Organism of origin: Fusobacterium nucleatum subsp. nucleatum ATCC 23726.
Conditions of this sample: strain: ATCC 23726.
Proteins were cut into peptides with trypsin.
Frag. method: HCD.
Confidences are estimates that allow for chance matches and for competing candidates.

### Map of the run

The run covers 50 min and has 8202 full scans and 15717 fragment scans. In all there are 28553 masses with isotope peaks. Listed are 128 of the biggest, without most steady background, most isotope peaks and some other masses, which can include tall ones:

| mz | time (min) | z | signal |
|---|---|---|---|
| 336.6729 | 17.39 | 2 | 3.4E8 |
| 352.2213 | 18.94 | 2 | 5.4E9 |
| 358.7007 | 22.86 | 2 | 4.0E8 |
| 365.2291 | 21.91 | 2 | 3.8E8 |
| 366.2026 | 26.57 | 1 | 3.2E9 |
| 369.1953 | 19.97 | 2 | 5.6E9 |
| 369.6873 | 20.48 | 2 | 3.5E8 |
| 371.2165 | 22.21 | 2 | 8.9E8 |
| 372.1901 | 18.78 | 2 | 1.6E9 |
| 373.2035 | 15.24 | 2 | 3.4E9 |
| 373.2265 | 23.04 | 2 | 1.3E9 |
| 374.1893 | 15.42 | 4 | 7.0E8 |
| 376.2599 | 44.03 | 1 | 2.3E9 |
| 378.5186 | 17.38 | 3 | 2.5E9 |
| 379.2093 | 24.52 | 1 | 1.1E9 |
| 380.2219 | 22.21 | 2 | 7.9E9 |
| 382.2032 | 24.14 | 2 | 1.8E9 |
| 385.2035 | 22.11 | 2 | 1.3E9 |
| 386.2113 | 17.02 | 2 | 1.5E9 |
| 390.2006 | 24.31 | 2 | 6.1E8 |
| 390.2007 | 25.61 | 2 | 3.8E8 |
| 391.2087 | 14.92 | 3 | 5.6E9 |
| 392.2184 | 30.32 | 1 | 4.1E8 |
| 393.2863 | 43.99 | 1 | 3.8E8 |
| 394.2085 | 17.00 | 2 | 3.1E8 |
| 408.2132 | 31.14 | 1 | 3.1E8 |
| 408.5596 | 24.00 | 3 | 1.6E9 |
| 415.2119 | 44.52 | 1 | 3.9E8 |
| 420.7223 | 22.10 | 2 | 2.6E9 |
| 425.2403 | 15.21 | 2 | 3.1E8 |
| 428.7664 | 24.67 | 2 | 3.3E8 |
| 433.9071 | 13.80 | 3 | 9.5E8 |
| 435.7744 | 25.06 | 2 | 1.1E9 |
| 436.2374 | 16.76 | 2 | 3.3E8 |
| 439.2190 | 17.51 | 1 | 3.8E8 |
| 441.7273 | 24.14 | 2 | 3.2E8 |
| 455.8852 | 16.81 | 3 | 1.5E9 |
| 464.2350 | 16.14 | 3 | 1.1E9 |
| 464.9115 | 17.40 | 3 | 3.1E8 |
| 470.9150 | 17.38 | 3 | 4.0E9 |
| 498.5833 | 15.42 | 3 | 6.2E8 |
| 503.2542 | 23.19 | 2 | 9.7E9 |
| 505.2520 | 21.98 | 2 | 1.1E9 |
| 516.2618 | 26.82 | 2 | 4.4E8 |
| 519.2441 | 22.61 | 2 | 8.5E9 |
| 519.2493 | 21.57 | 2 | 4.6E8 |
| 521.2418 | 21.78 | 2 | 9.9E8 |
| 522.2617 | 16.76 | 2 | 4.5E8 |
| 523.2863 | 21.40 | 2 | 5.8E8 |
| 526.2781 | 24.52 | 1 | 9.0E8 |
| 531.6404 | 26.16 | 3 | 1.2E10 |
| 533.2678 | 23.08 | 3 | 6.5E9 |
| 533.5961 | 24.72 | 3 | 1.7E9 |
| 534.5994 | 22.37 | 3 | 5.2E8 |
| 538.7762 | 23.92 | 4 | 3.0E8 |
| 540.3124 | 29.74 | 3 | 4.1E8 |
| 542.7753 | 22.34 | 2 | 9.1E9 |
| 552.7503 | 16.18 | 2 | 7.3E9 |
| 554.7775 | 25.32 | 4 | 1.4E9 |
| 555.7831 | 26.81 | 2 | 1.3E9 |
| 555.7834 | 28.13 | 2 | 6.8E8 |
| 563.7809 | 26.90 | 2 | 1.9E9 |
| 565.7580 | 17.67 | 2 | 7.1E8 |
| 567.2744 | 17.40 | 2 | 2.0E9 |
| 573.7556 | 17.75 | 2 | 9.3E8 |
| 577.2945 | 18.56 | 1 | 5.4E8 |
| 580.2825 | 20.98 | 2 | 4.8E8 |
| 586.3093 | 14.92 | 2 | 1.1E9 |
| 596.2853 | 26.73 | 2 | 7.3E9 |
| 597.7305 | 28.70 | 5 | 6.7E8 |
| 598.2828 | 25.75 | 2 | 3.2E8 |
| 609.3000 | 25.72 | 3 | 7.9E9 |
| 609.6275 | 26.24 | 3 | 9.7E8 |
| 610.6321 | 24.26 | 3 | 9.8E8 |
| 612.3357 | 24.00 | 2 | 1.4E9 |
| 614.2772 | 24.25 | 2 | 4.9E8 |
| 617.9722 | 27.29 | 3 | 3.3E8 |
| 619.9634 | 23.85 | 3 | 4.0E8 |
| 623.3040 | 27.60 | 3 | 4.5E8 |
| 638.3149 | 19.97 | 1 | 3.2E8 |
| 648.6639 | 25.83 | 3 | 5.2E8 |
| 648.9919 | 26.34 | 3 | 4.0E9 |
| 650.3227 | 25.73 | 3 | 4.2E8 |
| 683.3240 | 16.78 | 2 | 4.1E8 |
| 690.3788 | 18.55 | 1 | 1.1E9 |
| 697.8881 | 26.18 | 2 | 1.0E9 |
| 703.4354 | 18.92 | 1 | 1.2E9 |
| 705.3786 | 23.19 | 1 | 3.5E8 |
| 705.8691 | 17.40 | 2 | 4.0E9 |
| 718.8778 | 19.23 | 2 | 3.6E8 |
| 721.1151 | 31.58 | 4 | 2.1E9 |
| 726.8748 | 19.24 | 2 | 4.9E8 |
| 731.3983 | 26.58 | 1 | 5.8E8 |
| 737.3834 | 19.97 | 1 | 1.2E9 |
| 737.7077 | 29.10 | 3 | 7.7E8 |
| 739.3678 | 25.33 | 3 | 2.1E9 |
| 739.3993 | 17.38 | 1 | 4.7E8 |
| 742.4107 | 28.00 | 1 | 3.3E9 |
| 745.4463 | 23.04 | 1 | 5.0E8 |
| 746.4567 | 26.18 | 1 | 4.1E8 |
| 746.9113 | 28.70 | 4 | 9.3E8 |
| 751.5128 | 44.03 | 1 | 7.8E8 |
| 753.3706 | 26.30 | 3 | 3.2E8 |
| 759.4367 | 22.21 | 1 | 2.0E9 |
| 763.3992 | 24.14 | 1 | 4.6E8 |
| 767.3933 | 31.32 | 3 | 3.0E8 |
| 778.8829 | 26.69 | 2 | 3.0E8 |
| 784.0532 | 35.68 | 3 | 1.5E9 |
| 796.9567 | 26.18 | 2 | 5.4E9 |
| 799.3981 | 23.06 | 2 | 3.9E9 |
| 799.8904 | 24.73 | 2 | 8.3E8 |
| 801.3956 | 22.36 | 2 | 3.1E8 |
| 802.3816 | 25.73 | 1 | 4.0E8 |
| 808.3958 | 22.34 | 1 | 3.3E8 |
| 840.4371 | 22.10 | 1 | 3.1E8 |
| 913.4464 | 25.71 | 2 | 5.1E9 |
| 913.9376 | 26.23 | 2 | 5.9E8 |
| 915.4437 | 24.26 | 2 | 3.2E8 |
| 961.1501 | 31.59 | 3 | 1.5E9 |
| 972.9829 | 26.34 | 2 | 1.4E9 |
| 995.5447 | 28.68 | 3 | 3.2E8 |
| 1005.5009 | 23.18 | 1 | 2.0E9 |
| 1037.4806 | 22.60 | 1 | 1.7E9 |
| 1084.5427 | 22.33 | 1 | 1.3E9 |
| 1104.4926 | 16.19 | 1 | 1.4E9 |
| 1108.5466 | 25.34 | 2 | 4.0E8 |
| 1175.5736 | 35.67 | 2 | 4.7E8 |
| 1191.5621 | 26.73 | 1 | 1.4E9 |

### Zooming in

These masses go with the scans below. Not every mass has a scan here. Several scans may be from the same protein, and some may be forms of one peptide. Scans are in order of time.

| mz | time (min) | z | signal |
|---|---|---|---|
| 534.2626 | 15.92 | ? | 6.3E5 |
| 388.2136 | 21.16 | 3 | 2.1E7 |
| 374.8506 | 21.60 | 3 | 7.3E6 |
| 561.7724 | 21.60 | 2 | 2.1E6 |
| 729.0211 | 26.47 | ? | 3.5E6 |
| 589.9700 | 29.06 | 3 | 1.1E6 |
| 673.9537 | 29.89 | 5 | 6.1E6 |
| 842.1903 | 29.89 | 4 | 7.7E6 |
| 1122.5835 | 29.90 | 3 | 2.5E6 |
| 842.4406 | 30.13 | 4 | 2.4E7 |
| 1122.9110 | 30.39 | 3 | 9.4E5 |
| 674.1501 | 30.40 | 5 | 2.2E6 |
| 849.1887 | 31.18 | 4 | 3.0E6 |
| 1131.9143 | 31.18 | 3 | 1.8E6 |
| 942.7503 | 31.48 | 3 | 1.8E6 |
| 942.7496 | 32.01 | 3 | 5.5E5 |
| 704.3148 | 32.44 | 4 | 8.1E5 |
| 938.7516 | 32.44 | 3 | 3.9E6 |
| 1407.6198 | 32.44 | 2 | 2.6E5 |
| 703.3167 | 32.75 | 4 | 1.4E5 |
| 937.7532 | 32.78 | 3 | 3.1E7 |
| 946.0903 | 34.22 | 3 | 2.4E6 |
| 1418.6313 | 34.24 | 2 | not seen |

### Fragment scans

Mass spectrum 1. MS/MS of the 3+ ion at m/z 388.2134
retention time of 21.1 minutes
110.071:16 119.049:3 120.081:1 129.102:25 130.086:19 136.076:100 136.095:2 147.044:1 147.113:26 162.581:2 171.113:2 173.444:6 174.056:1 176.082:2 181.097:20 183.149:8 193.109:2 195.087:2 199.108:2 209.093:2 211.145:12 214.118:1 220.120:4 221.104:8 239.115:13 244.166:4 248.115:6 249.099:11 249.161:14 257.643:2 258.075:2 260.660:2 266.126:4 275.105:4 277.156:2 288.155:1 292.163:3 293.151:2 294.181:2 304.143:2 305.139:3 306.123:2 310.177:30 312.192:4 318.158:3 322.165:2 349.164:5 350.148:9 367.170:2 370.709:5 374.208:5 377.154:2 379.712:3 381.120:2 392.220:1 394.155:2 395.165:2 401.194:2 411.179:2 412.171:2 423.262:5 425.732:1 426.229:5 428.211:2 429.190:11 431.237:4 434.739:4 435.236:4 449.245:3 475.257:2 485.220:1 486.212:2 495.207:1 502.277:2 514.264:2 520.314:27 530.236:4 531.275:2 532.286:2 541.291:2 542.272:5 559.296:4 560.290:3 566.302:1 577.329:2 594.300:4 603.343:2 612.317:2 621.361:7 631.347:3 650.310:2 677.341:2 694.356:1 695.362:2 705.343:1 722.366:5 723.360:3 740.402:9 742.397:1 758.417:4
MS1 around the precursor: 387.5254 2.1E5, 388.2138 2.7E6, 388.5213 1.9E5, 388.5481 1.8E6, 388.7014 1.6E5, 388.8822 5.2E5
Best candidate: LYQHTPLYK
Conf.: 0.50
Alternatives: IYQHTPLYK (0.50)
Protein: Major outer membrane protein (HMPREF0397_1003, D5RCR8)
Ions assigned (best match): 136.076 [imm. Y] | 310.177 [y2] | 520.314 [y4] | 147.113 [y1] | 129.102 [y1-H2O] | 181.097 [internal-TP-H2O] | 130.086 [y1-NH3] | 110.071 [imm. H] | 249.161 [a2] | 239.115 [internal-HT] | 211.145 [internal-PL] | 429.190 [internal-YQH] | 740.402 [y6-H2O] | 221.104 [internal-HT-H2O] | 183.149 [internal-PL-CO] | 621.361 [y5] | 423.262 [y3] | 374.208 [internal-PLY] | 542.272 [b4] | 349.164 [internal-QHT-H2O] | 370.709 [y6-H2O(2+)] | 722.366 [b6-H2O] | 530.236 [internal-YQHT] | 758.417 [y6] | 312.192 [internal-TPL] | 266.126 [internal-QH] | 434.739 [y7-H2O(2+)] | 292.163 [y2-H2O] | 379.712 [y6(2+)] | 294.181 [internal-TPL-H2O] | 260.660 [y4(2+)] | 322.165 [b5(2+)] | 277.156 [b2] | 293.151 [y2-NH3] | 603.343 [y5-H2O] | 171.113 [internal-TP-CO] | 199.108 [internal-TP] | 367.170 [internal-QHT] | 475.257 [internal-TPLY]

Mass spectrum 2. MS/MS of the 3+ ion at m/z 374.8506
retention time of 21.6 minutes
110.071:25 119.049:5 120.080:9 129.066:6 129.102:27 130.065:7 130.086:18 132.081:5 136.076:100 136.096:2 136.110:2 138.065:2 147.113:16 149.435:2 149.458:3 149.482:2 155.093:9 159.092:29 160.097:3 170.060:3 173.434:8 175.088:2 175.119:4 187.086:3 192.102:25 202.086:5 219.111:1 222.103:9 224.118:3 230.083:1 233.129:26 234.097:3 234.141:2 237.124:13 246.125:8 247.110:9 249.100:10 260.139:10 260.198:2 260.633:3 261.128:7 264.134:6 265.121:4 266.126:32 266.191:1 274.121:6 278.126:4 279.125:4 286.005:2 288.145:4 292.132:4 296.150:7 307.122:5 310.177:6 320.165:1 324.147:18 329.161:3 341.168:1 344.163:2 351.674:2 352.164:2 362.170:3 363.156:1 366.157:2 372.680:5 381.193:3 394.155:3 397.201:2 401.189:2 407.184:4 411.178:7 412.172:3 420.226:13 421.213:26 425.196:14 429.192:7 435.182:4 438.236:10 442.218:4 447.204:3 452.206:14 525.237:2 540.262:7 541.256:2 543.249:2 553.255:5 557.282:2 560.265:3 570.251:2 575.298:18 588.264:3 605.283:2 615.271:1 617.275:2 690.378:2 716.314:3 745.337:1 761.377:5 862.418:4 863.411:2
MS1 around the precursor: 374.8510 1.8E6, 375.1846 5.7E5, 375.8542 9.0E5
Best candidate: PYTWHQYK
Conf.: 0.99
Alternatives: -
Protein: Major outer membrane protein (HMPREF0397_1003, D5RCR8)
Ions assigned: 136.076 [imm. Y] | 266.126 [internal-HQ] | 159.092 [imm. W] | 129.102 [y1-H2O] | 421.213 [y3-NH3] | 233.129 [a2] | 110.071 [imm. H] | 575.298 [y4] | 130.086 [y1-NH3] | 324.147 [internal-WH] | 147.113 [y1] | 452.206 [internal-WHQ] | 425.196 [internal-TWH] | 420.226 [y3-H2O] | 237.124 [internal-YT-CO] | 438.236 [y3] | 247.110 [internal-YT-H2O] | 429.192 [internal-HQY] | 296.150 [internal-WH-CO] | 261.128 [b2] | 310.177 [y2] | 264.134 [internal-QY-CO] | 761.377 [y5] | 372.680 [y5-NH3(2+)] | 553.255 [internal-TWHQ] | 288.145 [y4(2+)] | 292.132 [internal-QY] | 862.418 [y6] | 407.184 [b6(2+)] | 265.121 [internal-YT] | 362.170 [b3] | 381.193 [y5(2+)] | 160.097 [imm. W 13C] | 344.163 [b3-H2O] | 557.282 [y4-H2O] | 615.271 [internal-WHQY]

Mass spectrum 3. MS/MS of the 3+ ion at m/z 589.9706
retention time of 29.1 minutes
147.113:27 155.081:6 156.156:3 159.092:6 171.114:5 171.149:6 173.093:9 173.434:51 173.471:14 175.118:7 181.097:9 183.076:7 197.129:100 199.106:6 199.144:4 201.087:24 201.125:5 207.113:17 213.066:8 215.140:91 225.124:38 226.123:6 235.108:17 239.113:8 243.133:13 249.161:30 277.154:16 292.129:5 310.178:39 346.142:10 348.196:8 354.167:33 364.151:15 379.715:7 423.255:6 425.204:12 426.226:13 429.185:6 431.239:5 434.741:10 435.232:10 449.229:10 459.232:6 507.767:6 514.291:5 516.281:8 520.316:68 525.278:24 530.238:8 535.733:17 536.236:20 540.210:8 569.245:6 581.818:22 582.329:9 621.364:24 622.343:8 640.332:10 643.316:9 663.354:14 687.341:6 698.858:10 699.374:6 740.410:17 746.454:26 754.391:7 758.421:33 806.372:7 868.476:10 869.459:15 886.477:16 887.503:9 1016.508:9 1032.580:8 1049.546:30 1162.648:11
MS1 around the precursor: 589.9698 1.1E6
Best candidate: EIEAYLYQHTPLYK
Conf.: 0.99
Alternatives: -
Protein: Major outer membrane protein (HMPREF0397_1003, D5RCR8)
Ions assigned: 215.140 [a2] | 520.316 [y4] | 310.178 [y2] | 225.124 [b2-H2O] | 758.421 [y6] | 354.167 [b3-H2O] | 1049.546 [y8] | 249.161 [internal-YL-CO] | 147.113 [y1] | 525.278 [y8(2+)] | 201.087 [internal-EA] | 621.364 [y5] | 581.818 [y9(2+)] | 740.410 [y6-H2O] | 235.108 [internal-AY] | 207.113 [internal-AY-CO] | 277.154 [internal-YL] | 886.477 [y7] | 364.151 [internal-EAY] | 869.459 [y7-NH3] | 663.354 [y10(2+)] | 243.133 [b2] | 425.204 [b4-H2O] | 1162.648 [y9] | 868.476 [y7-H2O] | 434.741 [y7-H2O(2+)] | 346.142 [internal-EAY-H2O] | 698.858 [y11(2+)] | 435.232 [y7-NH3(2+)] | 173.093 [internal-EA-CO] | 530.238 [internal-YQHT] | 239.113 [internal-HT] | 348.196 [internal-AYL] | 754.391 [y12-H2O(2+)] | 379.715 [y6(2+)] | 183.076 [internal-EA-H2O] | 423.255 [y3] | 292.129 [internal-YQ]

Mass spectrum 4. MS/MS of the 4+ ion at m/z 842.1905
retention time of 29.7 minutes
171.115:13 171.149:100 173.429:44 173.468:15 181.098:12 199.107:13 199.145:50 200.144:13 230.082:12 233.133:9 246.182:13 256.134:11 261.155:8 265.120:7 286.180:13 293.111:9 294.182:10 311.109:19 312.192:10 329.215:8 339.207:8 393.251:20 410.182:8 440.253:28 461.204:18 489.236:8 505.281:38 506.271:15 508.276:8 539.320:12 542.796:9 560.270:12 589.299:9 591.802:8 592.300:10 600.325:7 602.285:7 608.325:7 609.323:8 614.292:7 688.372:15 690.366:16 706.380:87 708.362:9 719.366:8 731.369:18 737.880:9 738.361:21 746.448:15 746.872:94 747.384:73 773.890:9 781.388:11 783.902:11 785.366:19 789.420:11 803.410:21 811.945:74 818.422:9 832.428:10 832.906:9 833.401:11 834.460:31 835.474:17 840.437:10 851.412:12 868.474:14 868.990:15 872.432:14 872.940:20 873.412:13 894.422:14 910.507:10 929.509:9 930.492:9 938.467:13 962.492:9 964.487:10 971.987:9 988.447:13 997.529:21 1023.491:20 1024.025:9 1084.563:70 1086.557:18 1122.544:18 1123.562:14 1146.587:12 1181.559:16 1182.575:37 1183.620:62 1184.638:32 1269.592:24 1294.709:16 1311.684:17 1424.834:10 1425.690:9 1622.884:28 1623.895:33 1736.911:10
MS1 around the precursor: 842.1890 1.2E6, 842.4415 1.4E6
Best candidate: VVSAKDSNKYEVYM(ox)LPTLQVSYKPTDFVK
Conf.: 0.99
Alternatives: -
Protein: Major outer membrane protein (HMPREF0397_1003, D5RCR8)
Ions assigned: 171.149 [a2] | 706.380 [y6] | 811.945 [y14(2+)] | 1084.563 [y9] | 1183.620 [y10] | 199.145 [b2] | 1623.895 [y14 13C] | 834.460 [y7] | 1622.884 [y14] | 440.253 [internal-PTLQ] | 997.529 [y8] | 393.251 [y3] | 872.940 [b15(2+) 13C] | 461.204 [internal-PTDF] | 1311.684 [y11] | 688.372 [y6-H2O] | 872.432 [b15(2+)] | 868.474 [y15(2+)] | 286.180 [b3] | 246.182 [y2] | 560.270 [internal-PTDFV] | 539.320 [internal-PTLQV] | 592.300 [y5-NH3] | 294.182 [internal-LPT-H2O] | 312.192 [internal-LPT] | 962.492 [b17-H2O(2+)] | 929.509 [b9] | 542.796 [y9(2+)] | 339.207 [b4-H2O] | 508.276 [y4] | 609.323 [y5] | 600.325 [b6]

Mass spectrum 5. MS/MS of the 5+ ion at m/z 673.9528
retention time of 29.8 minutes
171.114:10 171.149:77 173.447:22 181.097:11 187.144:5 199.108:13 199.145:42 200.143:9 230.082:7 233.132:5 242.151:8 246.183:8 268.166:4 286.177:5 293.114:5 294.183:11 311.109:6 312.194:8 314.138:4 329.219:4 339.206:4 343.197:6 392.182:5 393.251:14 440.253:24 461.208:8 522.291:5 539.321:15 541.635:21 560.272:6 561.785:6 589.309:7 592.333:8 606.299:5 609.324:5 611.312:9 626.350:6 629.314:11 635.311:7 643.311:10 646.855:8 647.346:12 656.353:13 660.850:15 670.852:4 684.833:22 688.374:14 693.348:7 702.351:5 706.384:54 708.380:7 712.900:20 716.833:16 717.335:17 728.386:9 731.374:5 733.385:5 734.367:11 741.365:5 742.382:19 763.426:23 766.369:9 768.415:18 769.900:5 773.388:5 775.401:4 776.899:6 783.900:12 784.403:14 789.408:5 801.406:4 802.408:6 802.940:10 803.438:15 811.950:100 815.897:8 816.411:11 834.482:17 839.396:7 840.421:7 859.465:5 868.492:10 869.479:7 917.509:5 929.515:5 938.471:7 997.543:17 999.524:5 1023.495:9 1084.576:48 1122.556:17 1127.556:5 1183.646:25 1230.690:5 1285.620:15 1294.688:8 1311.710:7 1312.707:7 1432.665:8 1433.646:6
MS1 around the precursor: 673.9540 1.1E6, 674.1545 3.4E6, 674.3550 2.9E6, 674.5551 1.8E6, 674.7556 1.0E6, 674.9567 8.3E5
The same neutral mass as scan 4, in a different charge state and at about the same time. Recurring here: scan 4's y5, y6, y8, y9, y10, y11, y14(2+) and y15(2+).
Best candidate: VVSAKDSNKYEVYM(ox)LPTLQVSYKPTDFVK
Conf.: 0.99
Alternatives: -
Protein: Major outer membrane protein (HMPREF0397_1003, D5RCR8)
Ions assigned: 811.950 [y14(2+)] | 171.149 [a2] | 706.384 [y6] | 1084.576 [y9] | 199.145 [b2] | 1183.646 [y10] | 440.253 [internal-PTLQ] | 763.426 [y13(2+)] | 541.635 [y14(3+)] | 712.900 [y12(2+)] | 742.382 [b13(2+)] | 997.543 [y8] | 834.482 [y7] | 660.850 [b12(2+)] | 803.438 [y14-NH3(2+)] | 539.321 [internal-PTLQV] | 393.251 [y3] | 784.403 [b8-NH3] | 688.374 [y6-H2O] | 656.353 [y11(2+)] | 199.108 [internal-PT] | 647.346 [y11-H2O(2+)] | 181.097 [internal-PT-H2O] | 294.183 [internal-LPT-H2O] | 802.940 [y14-H2O(2+)] | 868.492 [y15(2+)] | 171.114 [internal-PT-CO] | 728.386 [b19(3+)] | 611.312 [b11(2+)] | 200.143 [internal-AK] | 815.897 [b14(2+)] | 461.208 [internal-PTDF] | 246.183 [y2] | 1294.688 [y11-NH3] | 592.333 [y10(2+)] | 312.194 [internal-LPT] | 242.151 [internal-LQ] | 1312.707 [y11 13C] | 1311.710 [y11] | 560.272 [internal-PTDFV] | 311.109 [internal-YM(ox)] | 286.177 [b3] | 929.515 [b9] | 733.385 [b13-H2O(2+)] | 392.182 [internal-YEV] | 293.114 [internal-YE] | 609.324 [y5] | 268.166 [b3-H2O] | 339.206 [b4-H2O] | 801.406 [b8] | 314.138 [internal-PTD]

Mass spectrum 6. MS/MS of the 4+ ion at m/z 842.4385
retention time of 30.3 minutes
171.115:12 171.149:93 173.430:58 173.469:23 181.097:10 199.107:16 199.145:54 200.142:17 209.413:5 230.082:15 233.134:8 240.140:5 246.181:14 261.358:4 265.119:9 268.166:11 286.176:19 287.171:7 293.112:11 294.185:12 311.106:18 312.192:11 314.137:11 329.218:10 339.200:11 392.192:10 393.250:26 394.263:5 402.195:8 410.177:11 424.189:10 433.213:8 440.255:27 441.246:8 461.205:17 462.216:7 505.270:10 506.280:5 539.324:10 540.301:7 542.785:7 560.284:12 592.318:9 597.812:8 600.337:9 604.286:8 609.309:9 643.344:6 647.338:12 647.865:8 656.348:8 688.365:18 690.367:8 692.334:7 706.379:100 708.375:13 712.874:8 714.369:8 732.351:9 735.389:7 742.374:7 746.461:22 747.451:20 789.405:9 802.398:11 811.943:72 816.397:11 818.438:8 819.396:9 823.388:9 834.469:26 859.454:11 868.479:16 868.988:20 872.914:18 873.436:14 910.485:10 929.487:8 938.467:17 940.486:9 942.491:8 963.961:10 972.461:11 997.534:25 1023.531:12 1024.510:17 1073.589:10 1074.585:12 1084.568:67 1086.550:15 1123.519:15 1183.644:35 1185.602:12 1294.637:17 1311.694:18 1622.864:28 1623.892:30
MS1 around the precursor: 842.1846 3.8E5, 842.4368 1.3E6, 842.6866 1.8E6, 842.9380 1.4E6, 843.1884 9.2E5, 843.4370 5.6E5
Relative to scan 4, this peptide measures about 0.99 Da heavier. Shared peaks include that scan's y8, y9, y9(2+), y10, y11, y14, y14(2+) and y15(2+). Moved by the same mass, divided by the ion's charge: scan 4's b15(2+) to 872.914.
Best candidate: VVSAKDSN(deam)KYEVYM(ox)LPTLQVSYKPTDFVK
Conf.: 0.70
Alternatives: VVSAKDSNKYEVYM(ox)LPTLQVSYKPTDFVK via the M+1 peak (0.25)
Protein: Major outer membrane protein (HMPREF0397_1003, D5RCR8)
Ions assigned (best match): 706.379 [y6] | 171.149 [a2] | 811.943 [y14(2+)] | 1084.568 [y9] | 199.145 [b2] | 1183.644 [y10] | 1622.864 [y14] | 834.469 [y7] | 393.250 [y3] | 997.534 [y8] | 868.988 [y15(2+) 13C] | 286.176 [b3] | 1311.694 [y11] | 311.106 [internal-YM(ox)] | 688.365 [y6-H2O] | 872.914 [b15(2+)] | 461.205 [internal-PTDF] | 199.107 [internal-PT] | 868.479 [y15(2+)] | 246.181 [y2] | 1023.531 [y17(2+)] | 1185.602 [b21(2+)] | 647.338 [y11-H2O(2+)] | 312.192 [internal-LPT] | 268.166 [b3-H2O] | 293.112 [internal-YE] | 816.397 [b14(2+)] | 314.137 [internal-PTD] | 802.398 [b8] | 339.200 [b4-H2O] | 410.177 [internal-VYM(ox)] | 181.097 [internal-PT-H2O] | 424.189 [internal-YM(ox)L] | 592.318 [y10(2+)] | 600.337 [b6] | 265.119 [internal-YE-CO] | 656.348 [y11(2+)] | 542.785 [y9(2+)] | 287.171 [internal-SAK]

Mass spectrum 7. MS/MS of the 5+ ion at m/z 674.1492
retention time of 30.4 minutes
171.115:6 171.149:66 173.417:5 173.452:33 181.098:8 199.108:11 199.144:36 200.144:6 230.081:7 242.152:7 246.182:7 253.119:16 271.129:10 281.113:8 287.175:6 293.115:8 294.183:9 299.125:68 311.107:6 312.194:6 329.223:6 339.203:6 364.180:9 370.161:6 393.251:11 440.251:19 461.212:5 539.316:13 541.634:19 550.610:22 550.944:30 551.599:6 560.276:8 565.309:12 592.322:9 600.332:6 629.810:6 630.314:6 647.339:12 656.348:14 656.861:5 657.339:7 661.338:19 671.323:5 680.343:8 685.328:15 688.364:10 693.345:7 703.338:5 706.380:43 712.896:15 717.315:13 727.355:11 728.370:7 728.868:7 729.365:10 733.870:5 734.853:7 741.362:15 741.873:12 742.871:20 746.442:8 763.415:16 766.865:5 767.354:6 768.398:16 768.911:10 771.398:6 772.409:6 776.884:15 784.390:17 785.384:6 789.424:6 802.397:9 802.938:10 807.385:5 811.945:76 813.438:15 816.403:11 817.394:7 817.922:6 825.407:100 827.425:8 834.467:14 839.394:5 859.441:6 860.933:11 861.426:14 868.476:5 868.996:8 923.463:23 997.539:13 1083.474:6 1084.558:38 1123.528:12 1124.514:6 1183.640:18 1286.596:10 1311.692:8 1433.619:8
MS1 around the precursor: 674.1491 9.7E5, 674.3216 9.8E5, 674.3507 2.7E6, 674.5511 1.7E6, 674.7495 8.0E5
Relative to scan 4, this peptide measures about 0.98 Da heavier. The peaks in common include scan 4's y6, y7, y8, y9, y10, y11, y14(2+) and y15(2+).
Best candidate: VVSAKDSN(deam)KYEVYM(ox)LPTLQVSYKPTDFVK
Conf.: 0.98
Alternatives: -
Protein: Major outer membrane protein (HMPREF0397_1003, D5RCR8)
Ions assigned: 811.945 [y14(2+)] | 171.149 [a2] | 706.380 [y6] | 1084.558 [y9] | 199.144 [b2] | 742.871 [b13(2+)] | 661.338 [b12(2+)] | 541.634 [y14(3+)] | 440.251 [internal-PTLQ] | 1183.640 [y10] | 784.390 [b8-H2O] | 763.415 [y13(2+)] | 712.896 [y12(2+)] | 656.348 [y11(2+)] | 834.467 [y7] | 539.316 [internal-PTLQV] | 997.539 [y8] | 647.339 [y11-H2O(2+)] | 393.251 [y3] | 802.938 [y14-H2O(2+)] | 688.364 [y6-H2O] | 294.183 [internal-LPT-H2O] | 802.397 [b8] | 592.322 [y10(2+)] | 1311.692 [y11] | 560.276 [internal-PTDFV] | 246.182 [y2] | 312.194 [internal-LPT] | 339.203 [b4-H2O] | 600.332 [b6] | 733.870 [b13-H2O(2+)] | 868.476 [y15(2+)] | 807.385 [b14-H2O(2+)]

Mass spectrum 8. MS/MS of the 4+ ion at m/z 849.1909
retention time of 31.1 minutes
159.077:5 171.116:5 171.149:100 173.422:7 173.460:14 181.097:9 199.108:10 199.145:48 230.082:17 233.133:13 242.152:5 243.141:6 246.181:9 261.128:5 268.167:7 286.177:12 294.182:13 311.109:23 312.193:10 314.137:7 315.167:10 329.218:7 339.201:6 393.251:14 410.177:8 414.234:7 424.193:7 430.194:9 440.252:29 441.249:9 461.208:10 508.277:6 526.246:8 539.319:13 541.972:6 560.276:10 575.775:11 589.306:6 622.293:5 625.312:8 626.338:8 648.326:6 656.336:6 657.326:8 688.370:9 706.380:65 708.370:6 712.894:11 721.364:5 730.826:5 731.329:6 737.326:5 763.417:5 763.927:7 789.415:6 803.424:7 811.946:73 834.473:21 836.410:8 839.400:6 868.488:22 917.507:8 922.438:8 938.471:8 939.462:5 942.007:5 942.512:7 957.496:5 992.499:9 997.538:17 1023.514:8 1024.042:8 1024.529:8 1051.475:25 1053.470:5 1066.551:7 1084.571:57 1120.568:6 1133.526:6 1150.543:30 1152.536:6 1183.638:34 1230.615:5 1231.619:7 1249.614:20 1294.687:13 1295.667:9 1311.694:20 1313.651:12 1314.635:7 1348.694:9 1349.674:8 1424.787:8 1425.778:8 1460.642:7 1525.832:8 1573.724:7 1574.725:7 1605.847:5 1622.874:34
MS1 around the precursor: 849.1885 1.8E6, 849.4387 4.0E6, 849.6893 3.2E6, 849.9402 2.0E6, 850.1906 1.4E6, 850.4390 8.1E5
Best candidate: VVSAK(fo)DSNKYEVYM(ox)LPTLQVSYKPTDFVK
Conf.: 0.50
Alternatives: VVSAKDSNK(fo)YEVYM(ox)LPTLQVSYKPTDFVK (0.40)
Protein: Major outer membrane protein (HMPREF0397_1003, D5RCR8)
Ions assigned (best match): 171.149 [a2] | 811.946 [y14(2+)] | 706.380 [y6] | 1084.571 [y9] | 199.145 [b2] | 1622.874 [y14] | 1183.638 [y10] | 440.252 [internal-PTLQ] | 311.109 [internal-YM(ox)] | 868.488 [y15(2+)] | 834.473 [y7] | 1311.694 [y11] | 1249.614 [b11] | 997.538 [y8] | 393.251 [y3] | 539.319 [internal-PTLQV] | 233.133 [internal-M(ox)L-CO] | 294.182 [internal-LPT-H2O] | 286.177 [b3] | 712.894 [y12(2+)] | 315.167 [internal-SAK(fo)] | 199.108 [internal-PT] | 312.193 [internal-LPT] | 560.276 [internal-PTDFV] | 246.181 [y2] | 430.194 [internal-SAK(fo)D] | 688.370 [y6-H2O] | 181.097 [internal-PT-H2O] | 1425.778 [y12 13C] | 625.312 [b11(2+)] | 1525.832 [y13] | 657.326 [b17(3+)] | 1424.787 [y12] | 410.177 [internal-VYM(ox)] | 803.424 [y14-NH3(2+)] | 942.512 [y16(2+) 13C] | 424.193 [internal-YM(ox)L] | 1066.551 [y9-H2O] | 314.137 [internal-PTD] | 268.167 [b3-H2O] | 414.234 [internal-VSAK(fo)] | 1120.568 [b10] | 339.201 [b4-H2O] | 508.277 [y4] | 159.077 [internal-SA] | 763.417 [y13(2+)] | 942.007 [y16(2+)] | 261.128 [internal-M(ox)L] | 242.152 [internal-LQ] | 957.496 [b9] | 1605.847 [y14-NH3]

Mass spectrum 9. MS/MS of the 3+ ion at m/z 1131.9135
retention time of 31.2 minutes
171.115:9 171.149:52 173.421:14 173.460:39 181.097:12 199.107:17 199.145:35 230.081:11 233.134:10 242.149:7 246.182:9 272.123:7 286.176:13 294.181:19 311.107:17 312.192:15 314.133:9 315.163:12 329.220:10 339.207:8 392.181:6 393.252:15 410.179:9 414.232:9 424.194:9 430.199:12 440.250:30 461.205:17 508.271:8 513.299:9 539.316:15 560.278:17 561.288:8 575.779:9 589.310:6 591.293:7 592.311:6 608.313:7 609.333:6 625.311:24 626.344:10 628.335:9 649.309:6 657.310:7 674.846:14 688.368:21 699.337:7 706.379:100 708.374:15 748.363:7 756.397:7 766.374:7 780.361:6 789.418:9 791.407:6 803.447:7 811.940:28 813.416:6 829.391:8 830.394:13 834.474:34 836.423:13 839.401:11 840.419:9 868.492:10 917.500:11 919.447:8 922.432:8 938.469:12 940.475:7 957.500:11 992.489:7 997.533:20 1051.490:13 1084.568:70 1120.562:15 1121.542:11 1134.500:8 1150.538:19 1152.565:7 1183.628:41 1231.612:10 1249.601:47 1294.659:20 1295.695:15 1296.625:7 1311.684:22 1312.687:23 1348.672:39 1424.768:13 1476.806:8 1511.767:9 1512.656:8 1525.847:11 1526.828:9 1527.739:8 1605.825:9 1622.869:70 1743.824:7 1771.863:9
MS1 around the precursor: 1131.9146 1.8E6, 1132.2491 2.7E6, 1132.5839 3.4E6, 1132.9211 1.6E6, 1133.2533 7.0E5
Compared with scan 4, the neutral mass is about 27.99 Da heavier. The peaks in common include scan 4's y7, y8, y9, y10, y11, y14, y14(2+) and y15(2+). Moved by the same mass: scan 4's b9 to 957.500.
Best candidate: VVSAK(fo)DSNKYEVYM(ox)LPTLQVSYKPTDFVK
Conf.: 0.80
Alternatives: VVSAKDSNK(fo)YEVYM(ox)LPTLQVSYKPTDFVK (0.10)
Protein: Major outer membrane protein (HMPREF0397_1003, D5RCR8)
Ions assigned (best match): 706.379 [y6] | 1084.568 [y9] | 1622.869 [y14] | 171.149 [a2] | 1249.601 [b11] | 1183.628 [y10] | 1348.672 [b12] | 199.145 [b2] | 834.474 [y7] | 440.250 [internal-PTLQ] | 811.940 [y14(2+)] | 625.311 [b11(2+)] | 1312.687 [y11 13C] | 1311.684 [y11] | 688.368 [y6-H2O] | 997.533 [y8] | 1294.659 [y11-NH3] | 294.181 [internal-LPT-H2O] | 311.107 [internal-YM(ox)] | 199.107 [internal-PT] | 461.205 [internal-PTDF] | 1120.562 [b10] | 312.192 [internal-LPT] | 393.252 [y3] | 539.316 [internal-PTLQV] | 674.846 [b12(2+)] | 1424.768 [y12] | 286.176 [b3] | 181.097 [internal-PT-H2O] | 1525.847 [y13] | 957.500 [b9] | 1231.612 [b11-H2O] | 868.492 [y15(2+)] | 246.182 [y2] | 1605.825 [y14-NH3] | 628.335 [b6] | 513.299 [b5] | 1511.767 [b13] | 314.133 [internal-PTD] | 1771.863 [b15] | 414.232 [internal-VSAK(fo)] | 508.271 [y4] | 829.391 [b8] | 339.207 [b4-H2O] | 272.123 [internal-K(fo)D] | 242.149 [internal-LQ] | 940.475 [b9-NH3] | 392.181 [internal-YEV] | 609.333 [y5] | 592.311 [y10(2+)]

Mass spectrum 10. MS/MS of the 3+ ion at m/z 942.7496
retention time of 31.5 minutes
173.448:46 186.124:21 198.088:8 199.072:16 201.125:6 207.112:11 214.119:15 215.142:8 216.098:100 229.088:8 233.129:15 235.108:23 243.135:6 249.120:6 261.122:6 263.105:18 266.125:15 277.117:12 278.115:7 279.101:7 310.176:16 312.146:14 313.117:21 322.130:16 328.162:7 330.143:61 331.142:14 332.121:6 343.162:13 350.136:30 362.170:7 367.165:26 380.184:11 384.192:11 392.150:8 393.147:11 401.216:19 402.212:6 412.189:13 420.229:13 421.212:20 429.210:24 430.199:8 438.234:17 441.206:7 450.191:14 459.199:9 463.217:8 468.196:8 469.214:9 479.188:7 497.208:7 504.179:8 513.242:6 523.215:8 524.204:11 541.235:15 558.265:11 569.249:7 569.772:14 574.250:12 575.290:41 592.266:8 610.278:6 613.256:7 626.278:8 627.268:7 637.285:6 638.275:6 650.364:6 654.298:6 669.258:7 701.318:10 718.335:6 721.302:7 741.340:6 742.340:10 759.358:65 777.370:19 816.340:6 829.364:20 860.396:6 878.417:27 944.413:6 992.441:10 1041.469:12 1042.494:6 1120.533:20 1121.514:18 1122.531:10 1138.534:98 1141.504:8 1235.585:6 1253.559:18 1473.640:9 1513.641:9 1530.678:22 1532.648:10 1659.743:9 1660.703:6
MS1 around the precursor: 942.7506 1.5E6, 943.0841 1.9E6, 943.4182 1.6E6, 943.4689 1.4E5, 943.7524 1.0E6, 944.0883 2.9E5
Against scan 2, the neutral mass is about 1703.70 Da heavier. The peaks in common include scan 2's y2, y3 and y4.
Best candidate: TNNVELSFDFEGGYDPYTW(ox)HQYK
Conf.: 0.90
Alternatives: -
Protein: Major outer membrane protein (HMPREF0397_1003, D5RCR8)
Ions assigned: 216.098 [b2] | 1138.534 [y8] | 330.143 [b3] | 575.290 [y4] | 350.136 [internal-SFD] | 878.417 [y6] | 429.210 [b4] | 235.108 [internal-SF] | 1530.678 [y12] | 313.117 [b3-NH3] | 186.124 [internal-NV-CO] | 421.212 [y3-NH3] | 829.364 [internal-PYTW(ox)HQ] | 1120.533 [y8-H2O] | 777.370 [y5] | 401.216 [a4] | 1253.559 [y9] | 1121.514 [y8-NH3] | 263.105 [internal-FD] | 438.234 [y3] | 310.176 [y2] | 199.072 [b2-NH3] | 214.119 [internal-NV] | 266.125 [internal-HQ] | 233.129 [internal-PY-CO] | 541.235 [b5-NH3] | 569.772 [y8(2+)] | 412.189 [b4-NH3] | 343.162 [internal-NVE] | 277.117 [internal-FE] | 1041.469 [y7] | 558.265 [y4-NH3] | 207.112 [internal-SF-CO] | 1473.640 [y11] | 1513.641 [y12-NH3] | 468.196 [internal-W(ox)HQ] | 198.088 [b2-H2O] | 463.217 [internal-LSFD] | 362.170 [internal-PYT] | 569.249 [internal-TW(ox)HQ] | 328.162 [internal-NNV] | 278.115 [internal-GGY] | 860.396 [y6-H2O] | 243.135 [internal-EL] | 741.340 [b7-NH3] | 201.125 [internal-LS] | 261.122 [internal-PY]

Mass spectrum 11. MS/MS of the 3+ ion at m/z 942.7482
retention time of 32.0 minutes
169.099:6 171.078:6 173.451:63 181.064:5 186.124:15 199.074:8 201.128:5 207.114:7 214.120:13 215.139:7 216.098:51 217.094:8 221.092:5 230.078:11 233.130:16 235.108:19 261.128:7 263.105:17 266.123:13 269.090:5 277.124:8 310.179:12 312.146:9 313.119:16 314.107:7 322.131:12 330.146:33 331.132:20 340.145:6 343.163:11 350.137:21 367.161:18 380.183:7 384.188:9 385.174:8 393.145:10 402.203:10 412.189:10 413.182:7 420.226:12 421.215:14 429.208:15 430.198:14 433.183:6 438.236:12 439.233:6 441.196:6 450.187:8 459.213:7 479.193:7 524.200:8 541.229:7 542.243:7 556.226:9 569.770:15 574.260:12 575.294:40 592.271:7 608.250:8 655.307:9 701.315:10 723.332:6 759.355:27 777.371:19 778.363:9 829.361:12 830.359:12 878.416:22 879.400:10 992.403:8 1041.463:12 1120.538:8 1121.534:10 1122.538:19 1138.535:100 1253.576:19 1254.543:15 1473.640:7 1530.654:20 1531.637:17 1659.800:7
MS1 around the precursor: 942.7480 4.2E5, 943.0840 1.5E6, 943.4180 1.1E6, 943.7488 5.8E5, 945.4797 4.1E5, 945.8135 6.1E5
The same precursor as scan 10. Shared peaks include scan 10's y4, y5, y6, y8, y8(2+), y9, y11 and y12.
Best candidate: TNNVELSFDFEGGYDPYTW(ox)HQYK
Conf.: 0.90
Alternatives: -
Protein: Major outer membrane protein (HMPREF0397_1003, D5RCR8)
Ions assigned: 1138.535 [y8] | 216.098 [b2] | 575.294 [y4] | 330.146 [b3] | 878.416 [y6] | 350.137 [internal-SFD] | 1530.654 [y12] | 777.371 [y5] | 235.108 [internal-SF] | 1253.576 [y9] | 263.105 [internal-FD] | 313.119 [b3-NH3] | 569.770 [y8(2+)] | 186.124 [internal-NV-CO] | 429.208 [b4] | 421.215 [y3-NH3] | 266.123 [internal-HQ] | 214.120 [internal-NV] | 420.226 [y3-H2O] | 438.236 [y3] | 830.359 [y13(2+)] | 829.361 [internal-PYTW(ox)HQ] | 310.179 [y2] | 343.163 [internal-NVE] | 412.189 [b4-NH3] | 1121.534 [y8-H2O 13C] | 1120.538 [y8-H2O] | 199.074 [b2-NH3] | 541.229 [b5-NH3] | 1473.640 [y11] | 207.114 [internal-SF-CO] | 221.092 [internal-GY]

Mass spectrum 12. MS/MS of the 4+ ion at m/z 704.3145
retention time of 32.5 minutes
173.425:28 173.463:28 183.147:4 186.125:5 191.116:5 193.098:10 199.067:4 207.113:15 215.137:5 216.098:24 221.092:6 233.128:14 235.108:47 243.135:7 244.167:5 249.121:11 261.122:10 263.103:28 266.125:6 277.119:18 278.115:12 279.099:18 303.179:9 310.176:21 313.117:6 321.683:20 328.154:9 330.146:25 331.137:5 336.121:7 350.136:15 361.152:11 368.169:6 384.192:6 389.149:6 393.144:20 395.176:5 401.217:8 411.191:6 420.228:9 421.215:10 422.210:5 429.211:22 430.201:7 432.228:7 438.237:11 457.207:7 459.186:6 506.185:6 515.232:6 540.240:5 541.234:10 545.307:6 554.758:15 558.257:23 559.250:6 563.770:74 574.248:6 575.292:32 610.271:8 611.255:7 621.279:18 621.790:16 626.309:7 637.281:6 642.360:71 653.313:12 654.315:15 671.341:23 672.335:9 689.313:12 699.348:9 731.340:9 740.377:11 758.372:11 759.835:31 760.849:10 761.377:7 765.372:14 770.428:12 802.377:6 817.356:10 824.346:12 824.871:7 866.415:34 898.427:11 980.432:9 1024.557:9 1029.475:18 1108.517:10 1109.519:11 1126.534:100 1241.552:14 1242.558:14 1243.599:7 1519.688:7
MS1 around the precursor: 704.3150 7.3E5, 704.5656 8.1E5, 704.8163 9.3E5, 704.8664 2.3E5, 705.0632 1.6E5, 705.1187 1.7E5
Against scan 11, the neutral mass is about 11.99 Da lighter. Recurring here: scan 11's b2, b3, b4, y2, y3 and y4. Shifted by that mass, divided by the ion's charge: scan 11's y5 to 765.372, y6 to 866.415, y8 to 1126.534, y8(2+) to 563.770, y13(2+) to 824.346.
Best candidate: TNNVELSFDFEGGYDPYTW(kyn)HQYK
Conf.: 0.90
Alternatives: -
Protein: Major outer membrane protein (HMPREF0397_1003, D5RCR8)
Ions assigned: 1126.534 [y8] | 563.770 [y8(2+)] | 235.108 [internal-SF] | 866.415 [y6] | 575.292 [y4] | 759.835 [y12(2+)] | 263.103 [internal-FD] | 330.146 [b3] | 216.098 [b2] | 558.257 [b5] | 671.341 [b6] | 429.211 [b4] | 310.176 [y2] | 621.279 [y9(2+)] | 1029.475 [y7] | 277.119 [internal-FE] | 279.099 [internal-YD] | 207.113 [internal-SF-CO] | 350.136 [internal-SFD] | 554.758 [y8-H2O(2+)] | 654.315 [b6-NH3] | 233.128 [internal-PY-CO] | 1242.558 [y9 13C] | 1241.552 [y9] | 765.372 [y5] | 824.346 [y13(2+)] | 653.313 [b6-H2O] | 278.115 [internal-GGY] | 438.237 [y3] | 758.372 [b7] | 1109.519 [y8-NH3] | 249.121 [internal-FE-CO] | 421.215 [y3-NH3] | 541.234 [b5-NH3] | 1108.517 [y8-H2O] | 261.122 [internal-PY] | 193.098 [internal-GY-CO] | 731.340 [y11(2+)] | 420.228 [y3-H2O] | 401.217 [a4] | 457.207 [internal-NNVE] | 336.121 [internal-GYD] | 243.135 [internal-EL] | 221.092 [internal-GY] | 637.281 [y15(3+)] | 266.125 [internal-HQ] | 313.117 [b3-NH3] | 411.191 [b4-H2O] | 540.240 [b5-H2O] | 215.137 [internal-EL-CO]

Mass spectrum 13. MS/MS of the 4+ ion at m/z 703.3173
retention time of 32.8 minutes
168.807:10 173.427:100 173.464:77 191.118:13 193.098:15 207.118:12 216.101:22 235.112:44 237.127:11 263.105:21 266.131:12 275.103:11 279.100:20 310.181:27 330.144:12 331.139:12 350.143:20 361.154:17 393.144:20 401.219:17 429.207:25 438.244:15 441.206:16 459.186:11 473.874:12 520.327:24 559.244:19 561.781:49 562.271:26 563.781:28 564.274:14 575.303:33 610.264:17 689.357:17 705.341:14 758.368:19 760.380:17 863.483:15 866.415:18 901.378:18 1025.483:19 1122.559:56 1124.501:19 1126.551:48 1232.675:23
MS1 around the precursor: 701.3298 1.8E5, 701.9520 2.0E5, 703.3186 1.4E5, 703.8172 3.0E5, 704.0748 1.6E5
Compared with scan 12, this peptide measures about 3.99 Da lighter. Recurring here: scan 12's b2, b3, b4, b7, y2, y3 and y4. Shifted by that mass, divided by the ion's charge: that scan's y7 to 1025.483, y8 to 1122.559, y8(2+) to 561.781.
Best candidate: TNNVELSFDFEGGYDPYTWHQYK
Conf.: 0.90
Alternatives: -
Protein: Major outer membrane protein (HMPREF0397_1003, D5RCR8)
Ions assigned: 1122.559 [y8] | 561.781 [y8(2+)] | 575.303 [y4] | 310.181 [y2] | 429.207 [b4] | 216.101 [b2] | 393.144 [internal-GGYD] | 1025.483 [y7] | 758.368 [b7] | 401.219 [a4] | 438.244 [y3] | 330.144 [b3]

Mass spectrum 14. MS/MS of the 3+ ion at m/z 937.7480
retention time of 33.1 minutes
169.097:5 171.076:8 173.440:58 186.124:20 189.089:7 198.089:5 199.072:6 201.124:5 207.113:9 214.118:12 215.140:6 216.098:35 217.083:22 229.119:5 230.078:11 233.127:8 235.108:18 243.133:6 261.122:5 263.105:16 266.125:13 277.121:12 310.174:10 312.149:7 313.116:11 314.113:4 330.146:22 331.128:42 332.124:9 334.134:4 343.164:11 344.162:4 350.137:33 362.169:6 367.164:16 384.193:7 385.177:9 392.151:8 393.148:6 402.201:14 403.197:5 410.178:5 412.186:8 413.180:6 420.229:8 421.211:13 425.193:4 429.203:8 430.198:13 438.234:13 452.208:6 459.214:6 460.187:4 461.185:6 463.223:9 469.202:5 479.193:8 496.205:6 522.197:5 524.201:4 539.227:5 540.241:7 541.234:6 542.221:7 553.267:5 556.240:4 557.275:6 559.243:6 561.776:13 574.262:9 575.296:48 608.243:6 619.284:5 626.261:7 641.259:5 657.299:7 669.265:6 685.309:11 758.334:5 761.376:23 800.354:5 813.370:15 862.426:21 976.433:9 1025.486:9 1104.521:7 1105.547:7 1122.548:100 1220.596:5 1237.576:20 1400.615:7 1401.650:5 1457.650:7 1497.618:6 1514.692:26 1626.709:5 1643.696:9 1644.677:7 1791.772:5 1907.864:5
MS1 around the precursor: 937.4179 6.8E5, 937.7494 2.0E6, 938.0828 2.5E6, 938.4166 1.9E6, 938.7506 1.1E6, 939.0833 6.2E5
Compared with scan 13, the neutral mass is about 0.98 Da heavier. Recurring here: that scan's b2, y2, y3, y4, y7, y8 and y8(2+). Moved by the same mass: that scan's b3 to 331.128, b4 to 430.198.
Best candidate: TNN(deam)VELSFDFEGGYDPYTWHQYK
Conf.: 0.75
Alternatives: TN(deam)NVELSFDFEGGYDPYTWHQYK (0.20)
Protein: Major outer membrane protein (HMPREF0397_1003, D5RCR8)
Ions assigned (best match): 1122.548 [y8] | 575.296 [y4] | 331.128 [b3] | 216.098 [b2] | 350.137 [internal-SFD] | 1514.692 [y12] | 761.376 [y5] | 862.426 [y6] | 1237.576 [y9] | 235.108 [internal-SF] | 263.105 [internal-FD] | 813.370 [y13-H2O(2+)] | 402.201 [a4] | 266.125 [internal-HQ] | 421.211 [y3-NH3] | 438.234 [y3] | 430.198 [b4] | 561.776 [y8(2+)] | 277.121 [internal-FE] | 685.309 [internal-PYTWH] | 313.116 [b3-H2O] | 230.078 [internal-NN(deam)] | 310.174 [y2] | 207.113 [internal-SF-CO] | 1025.486 [y7] | 332.124 [internal-SFD-H2O] | 1643.696 [y13] | 463.223 [internal-LSFD] | 420.229 [y3-H2O] | 412.186 [b4-H2O] | 1104.521 [y8-H2O] | 1457.650 [y11] | 1400.615 [y10] | 541.234 [b5-H2O] | 559.243 [b5] | 243.133 [internal-EL] | 362.169 [internal-PYT] | 1497.618 [y12-NH3] | 215.140 [internal-EL-CO] | 452.208 [internal-WHQ] | 199.072 [b2-NH3] | 229.119 [internal-VE] | 553.267 [y8-NH3(2+)] | 201.124 [internal-LS] | 198.089 [b2-H2O] | 619.284 [y9(2+)] | 1626.709 [y13-NH3] | 425.193 [internal-TWH] | 344.162 [internal-PYT-H2O]

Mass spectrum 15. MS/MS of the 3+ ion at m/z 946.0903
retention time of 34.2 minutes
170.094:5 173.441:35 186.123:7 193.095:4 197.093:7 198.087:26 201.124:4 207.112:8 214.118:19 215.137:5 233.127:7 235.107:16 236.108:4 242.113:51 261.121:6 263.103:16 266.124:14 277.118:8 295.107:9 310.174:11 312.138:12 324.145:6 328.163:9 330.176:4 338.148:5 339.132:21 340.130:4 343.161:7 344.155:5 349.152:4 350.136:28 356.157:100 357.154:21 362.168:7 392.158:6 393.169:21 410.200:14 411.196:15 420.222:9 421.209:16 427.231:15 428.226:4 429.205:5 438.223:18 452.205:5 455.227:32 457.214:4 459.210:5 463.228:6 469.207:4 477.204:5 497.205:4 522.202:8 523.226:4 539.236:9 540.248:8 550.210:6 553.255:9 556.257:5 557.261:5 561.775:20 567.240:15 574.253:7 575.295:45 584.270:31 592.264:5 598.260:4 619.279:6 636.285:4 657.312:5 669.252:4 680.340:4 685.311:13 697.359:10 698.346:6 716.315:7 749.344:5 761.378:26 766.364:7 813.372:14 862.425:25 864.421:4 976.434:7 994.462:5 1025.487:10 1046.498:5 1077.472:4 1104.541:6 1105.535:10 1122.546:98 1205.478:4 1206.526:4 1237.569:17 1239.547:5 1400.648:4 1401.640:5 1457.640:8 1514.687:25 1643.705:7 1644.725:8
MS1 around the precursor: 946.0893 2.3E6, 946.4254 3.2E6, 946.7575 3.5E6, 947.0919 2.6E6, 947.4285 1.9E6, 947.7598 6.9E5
Against scan 13, this peptide measures about 26.01 Da heavier. Recurring here: that scan's y2, y4, y7, y8 and y8(2+). Shifted by that mass: that scan's b2 to 242.113, b3 to 356.157, b4 to 455.227.
Best candidate: (+26)-TNNVELSFDFEGGYDPYTWHQYK
Conf.: 0.85
Alternatives: -
Protein: Major outer membrane protein (HMPREF0397_1003, D5RCR8)
Ions assigned: 356.157 [b3] | 1122.546 [y8] | 242.113 [b2] | 575.295 [y4] | 455.227 [b4] | 584.270 [b5] | 350.136 [internal-SFD] | 761.378 [y5] | 862.425 [y6] | 1514.687 [y12] | 339.132 [b3-NH3] | 561.775 [y8(2+)] | 214.118 [a2] | 1237.569 [y9] | 235.107 [internal-SF] | 263.103 [internal-FD] | 421.209 [y3-NH3] | 427.231 [a4] | 567.240 [b5-NH3] | 813.372 [internal-PYTWHQ] | 266.124 [internal-HQ] | 685.311 [internal-PYTWH] | 310.174 [y2] | 697.359 [b6] | 1025.487 [y7] | 328.163 [a3] | 553.255 [y8-NH3(2+)] | 1457.640 [y11] | 277.118 [internal-FE] | 207.112 [internal-SF-CO] | 1643.705 [y13] | 766.364 [b7-H2O] | 343.161 [internal-NVE] | 1104.541 [y8-H2O] | 324.145 [internal-WH] | 619.279 [y9(2+)] | 452.205 [internal-WHQ] | 1401.640 [y10 13C] | 1046.498 [b9] | 477.204 [internal-DPYT] | 338.148 [b3-H2O] | 497.205 [internal-SFDF] | 1400.648 [y10] | 201.124 [internal-LS]

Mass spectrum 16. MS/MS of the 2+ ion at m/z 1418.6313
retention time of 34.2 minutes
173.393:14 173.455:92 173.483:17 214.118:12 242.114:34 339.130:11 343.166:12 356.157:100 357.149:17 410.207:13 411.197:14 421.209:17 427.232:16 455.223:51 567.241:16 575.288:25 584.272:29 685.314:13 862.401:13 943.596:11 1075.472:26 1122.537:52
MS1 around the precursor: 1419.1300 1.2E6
Best candidate: (+26)-TNNVELSFDFEGGYDPYTWHQYK
Conf.: 0.40
Alternatives: -
Protein: Major outer membrane protein (HMPREF0397_1003, D5RCR8), if the peptide is right
Ions assigned: 356.157 [b3] | 1122.537 [y8] | 455.223 [b4] | 242.114 [b2] | 584.272 [b5] | 575.288 [y4] | 421.209 [y3-NH3] | 427.232 [a4] | 567.241 [b5-NH3] | 685.314 [internal-PYTWH] | 214.118 [a2] | 339.130 [b3-NH3]

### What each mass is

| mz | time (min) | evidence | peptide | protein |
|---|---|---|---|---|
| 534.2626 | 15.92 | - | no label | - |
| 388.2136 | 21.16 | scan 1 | LYQHTPLYK (I or L uncertain) | Major outer membrane protein (D5RCR8) |
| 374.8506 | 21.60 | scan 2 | PYTWHQYK | Major outer membrane protein (D5RCR8) |
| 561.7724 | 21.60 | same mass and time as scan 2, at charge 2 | PYTWHQYK | Major outer membrane protein (D5RCR8) |
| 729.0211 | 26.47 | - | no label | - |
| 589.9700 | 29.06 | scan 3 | EIEAYLYQHTPLYK | Major outer membrane protein (D5RCR8) |
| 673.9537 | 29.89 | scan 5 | VVSAKDSNKYEVYM(ox)LPTLQVSYKPTDFVK | Major outer membrane protein (D5RCR8) |
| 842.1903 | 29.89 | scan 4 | VVSAKDSNKYEVYM(ox)LPTLQVSYKPTDFVK | Major outer membrane protein (D5RCR8) |
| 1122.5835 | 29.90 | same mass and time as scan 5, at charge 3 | VVSAKDSNKYEVYM(ox)LPTLQVSYKPTDFVK | Major outer membrane protein (D5RCR8) |
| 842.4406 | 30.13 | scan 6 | VVSAKDSN(deam)KYEVYM(ox)LPTLQVSYKPTDFVK (uncertain) | Major outer membrane protein (D5RCR8) |
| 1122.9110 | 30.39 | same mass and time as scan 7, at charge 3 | VVSAKDSN(deam)KYEVYM(ox)LPTLQVSYKPTDFVK | Major outer membrane protein (D5RCR8) |
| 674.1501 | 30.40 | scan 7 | VVSAKDSN(deam)KYEVYM(ox)LPTLQVSYKPTDFVK | Major outer membrane protein (D5RCR8) |
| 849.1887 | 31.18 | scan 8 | VVSAK(fo)DSNKYEVYM(ox)LPTLQVSYKPTDFVK (site uncertain) | Major outer membrane protein (D5RCR8) |
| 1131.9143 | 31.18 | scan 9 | VVSAK(fo)DSNKYEVYM(ox)LPTLQVSYKPTDFVK (site uncertain) | Major outer membrane protein (D5RCR8) |
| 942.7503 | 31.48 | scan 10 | TNNVELSFDFEGGYDPYTW(ox)HQYK | Major outer membrane protein (D5RCR8) |
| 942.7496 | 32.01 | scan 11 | TNNVELSFDFEGGYDPYTW(ox)HQYK | Major outer membrane protein (D5RCR8) |
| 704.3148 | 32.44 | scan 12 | TNNVELSFDFEGGYDPYTW(kyn)HQYK | Major outer membrane protein (D5RCR8) |
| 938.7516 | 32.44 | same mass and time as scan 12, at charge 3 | TNNVELSFDFEGGYDPYTW(kyn)HQYK | Major outer membrane protein (D5RCR8) |
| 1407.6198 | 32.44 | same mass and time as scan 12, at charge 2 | TNNVELSFDFEGGYDPYTW(kyn)HQYK | Major outer membrane protein (D5RCR8) |
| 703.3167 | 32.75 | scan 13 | TNNVELSFDFEGGYDPYTWHQYK | Major outer membrane protein (D5RCR8) |
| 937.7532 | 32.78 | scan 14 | TNN(deam)VELSFDFEGGYDPYTWHQYK (site uncertain) | Major outer membrane protein (D5RCR8) |
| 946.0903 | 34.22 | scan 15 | (+26)-TNNVELSFDFEGGYDPYTWHQYK | Major outer membrane protein (D5RCR8) |
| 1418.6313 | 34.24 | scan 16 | (+26)-TNNVELSFDFEGGYDPYTWHQYK (only a guess) | Major outer membrane protein (D5RCR8), if the peptide is right |

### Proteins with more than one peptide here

- Scans 1, 2, 3, 4, 5, 6, 7, 8, 9, 10, 11, 12, 13, 14 and 15: 5 peptides of Major outer membrane protein (HMPREF0397_1003, D5RCR8). These scans cover residues 266-331 of its 368 residues. Scan 16 may belong here too.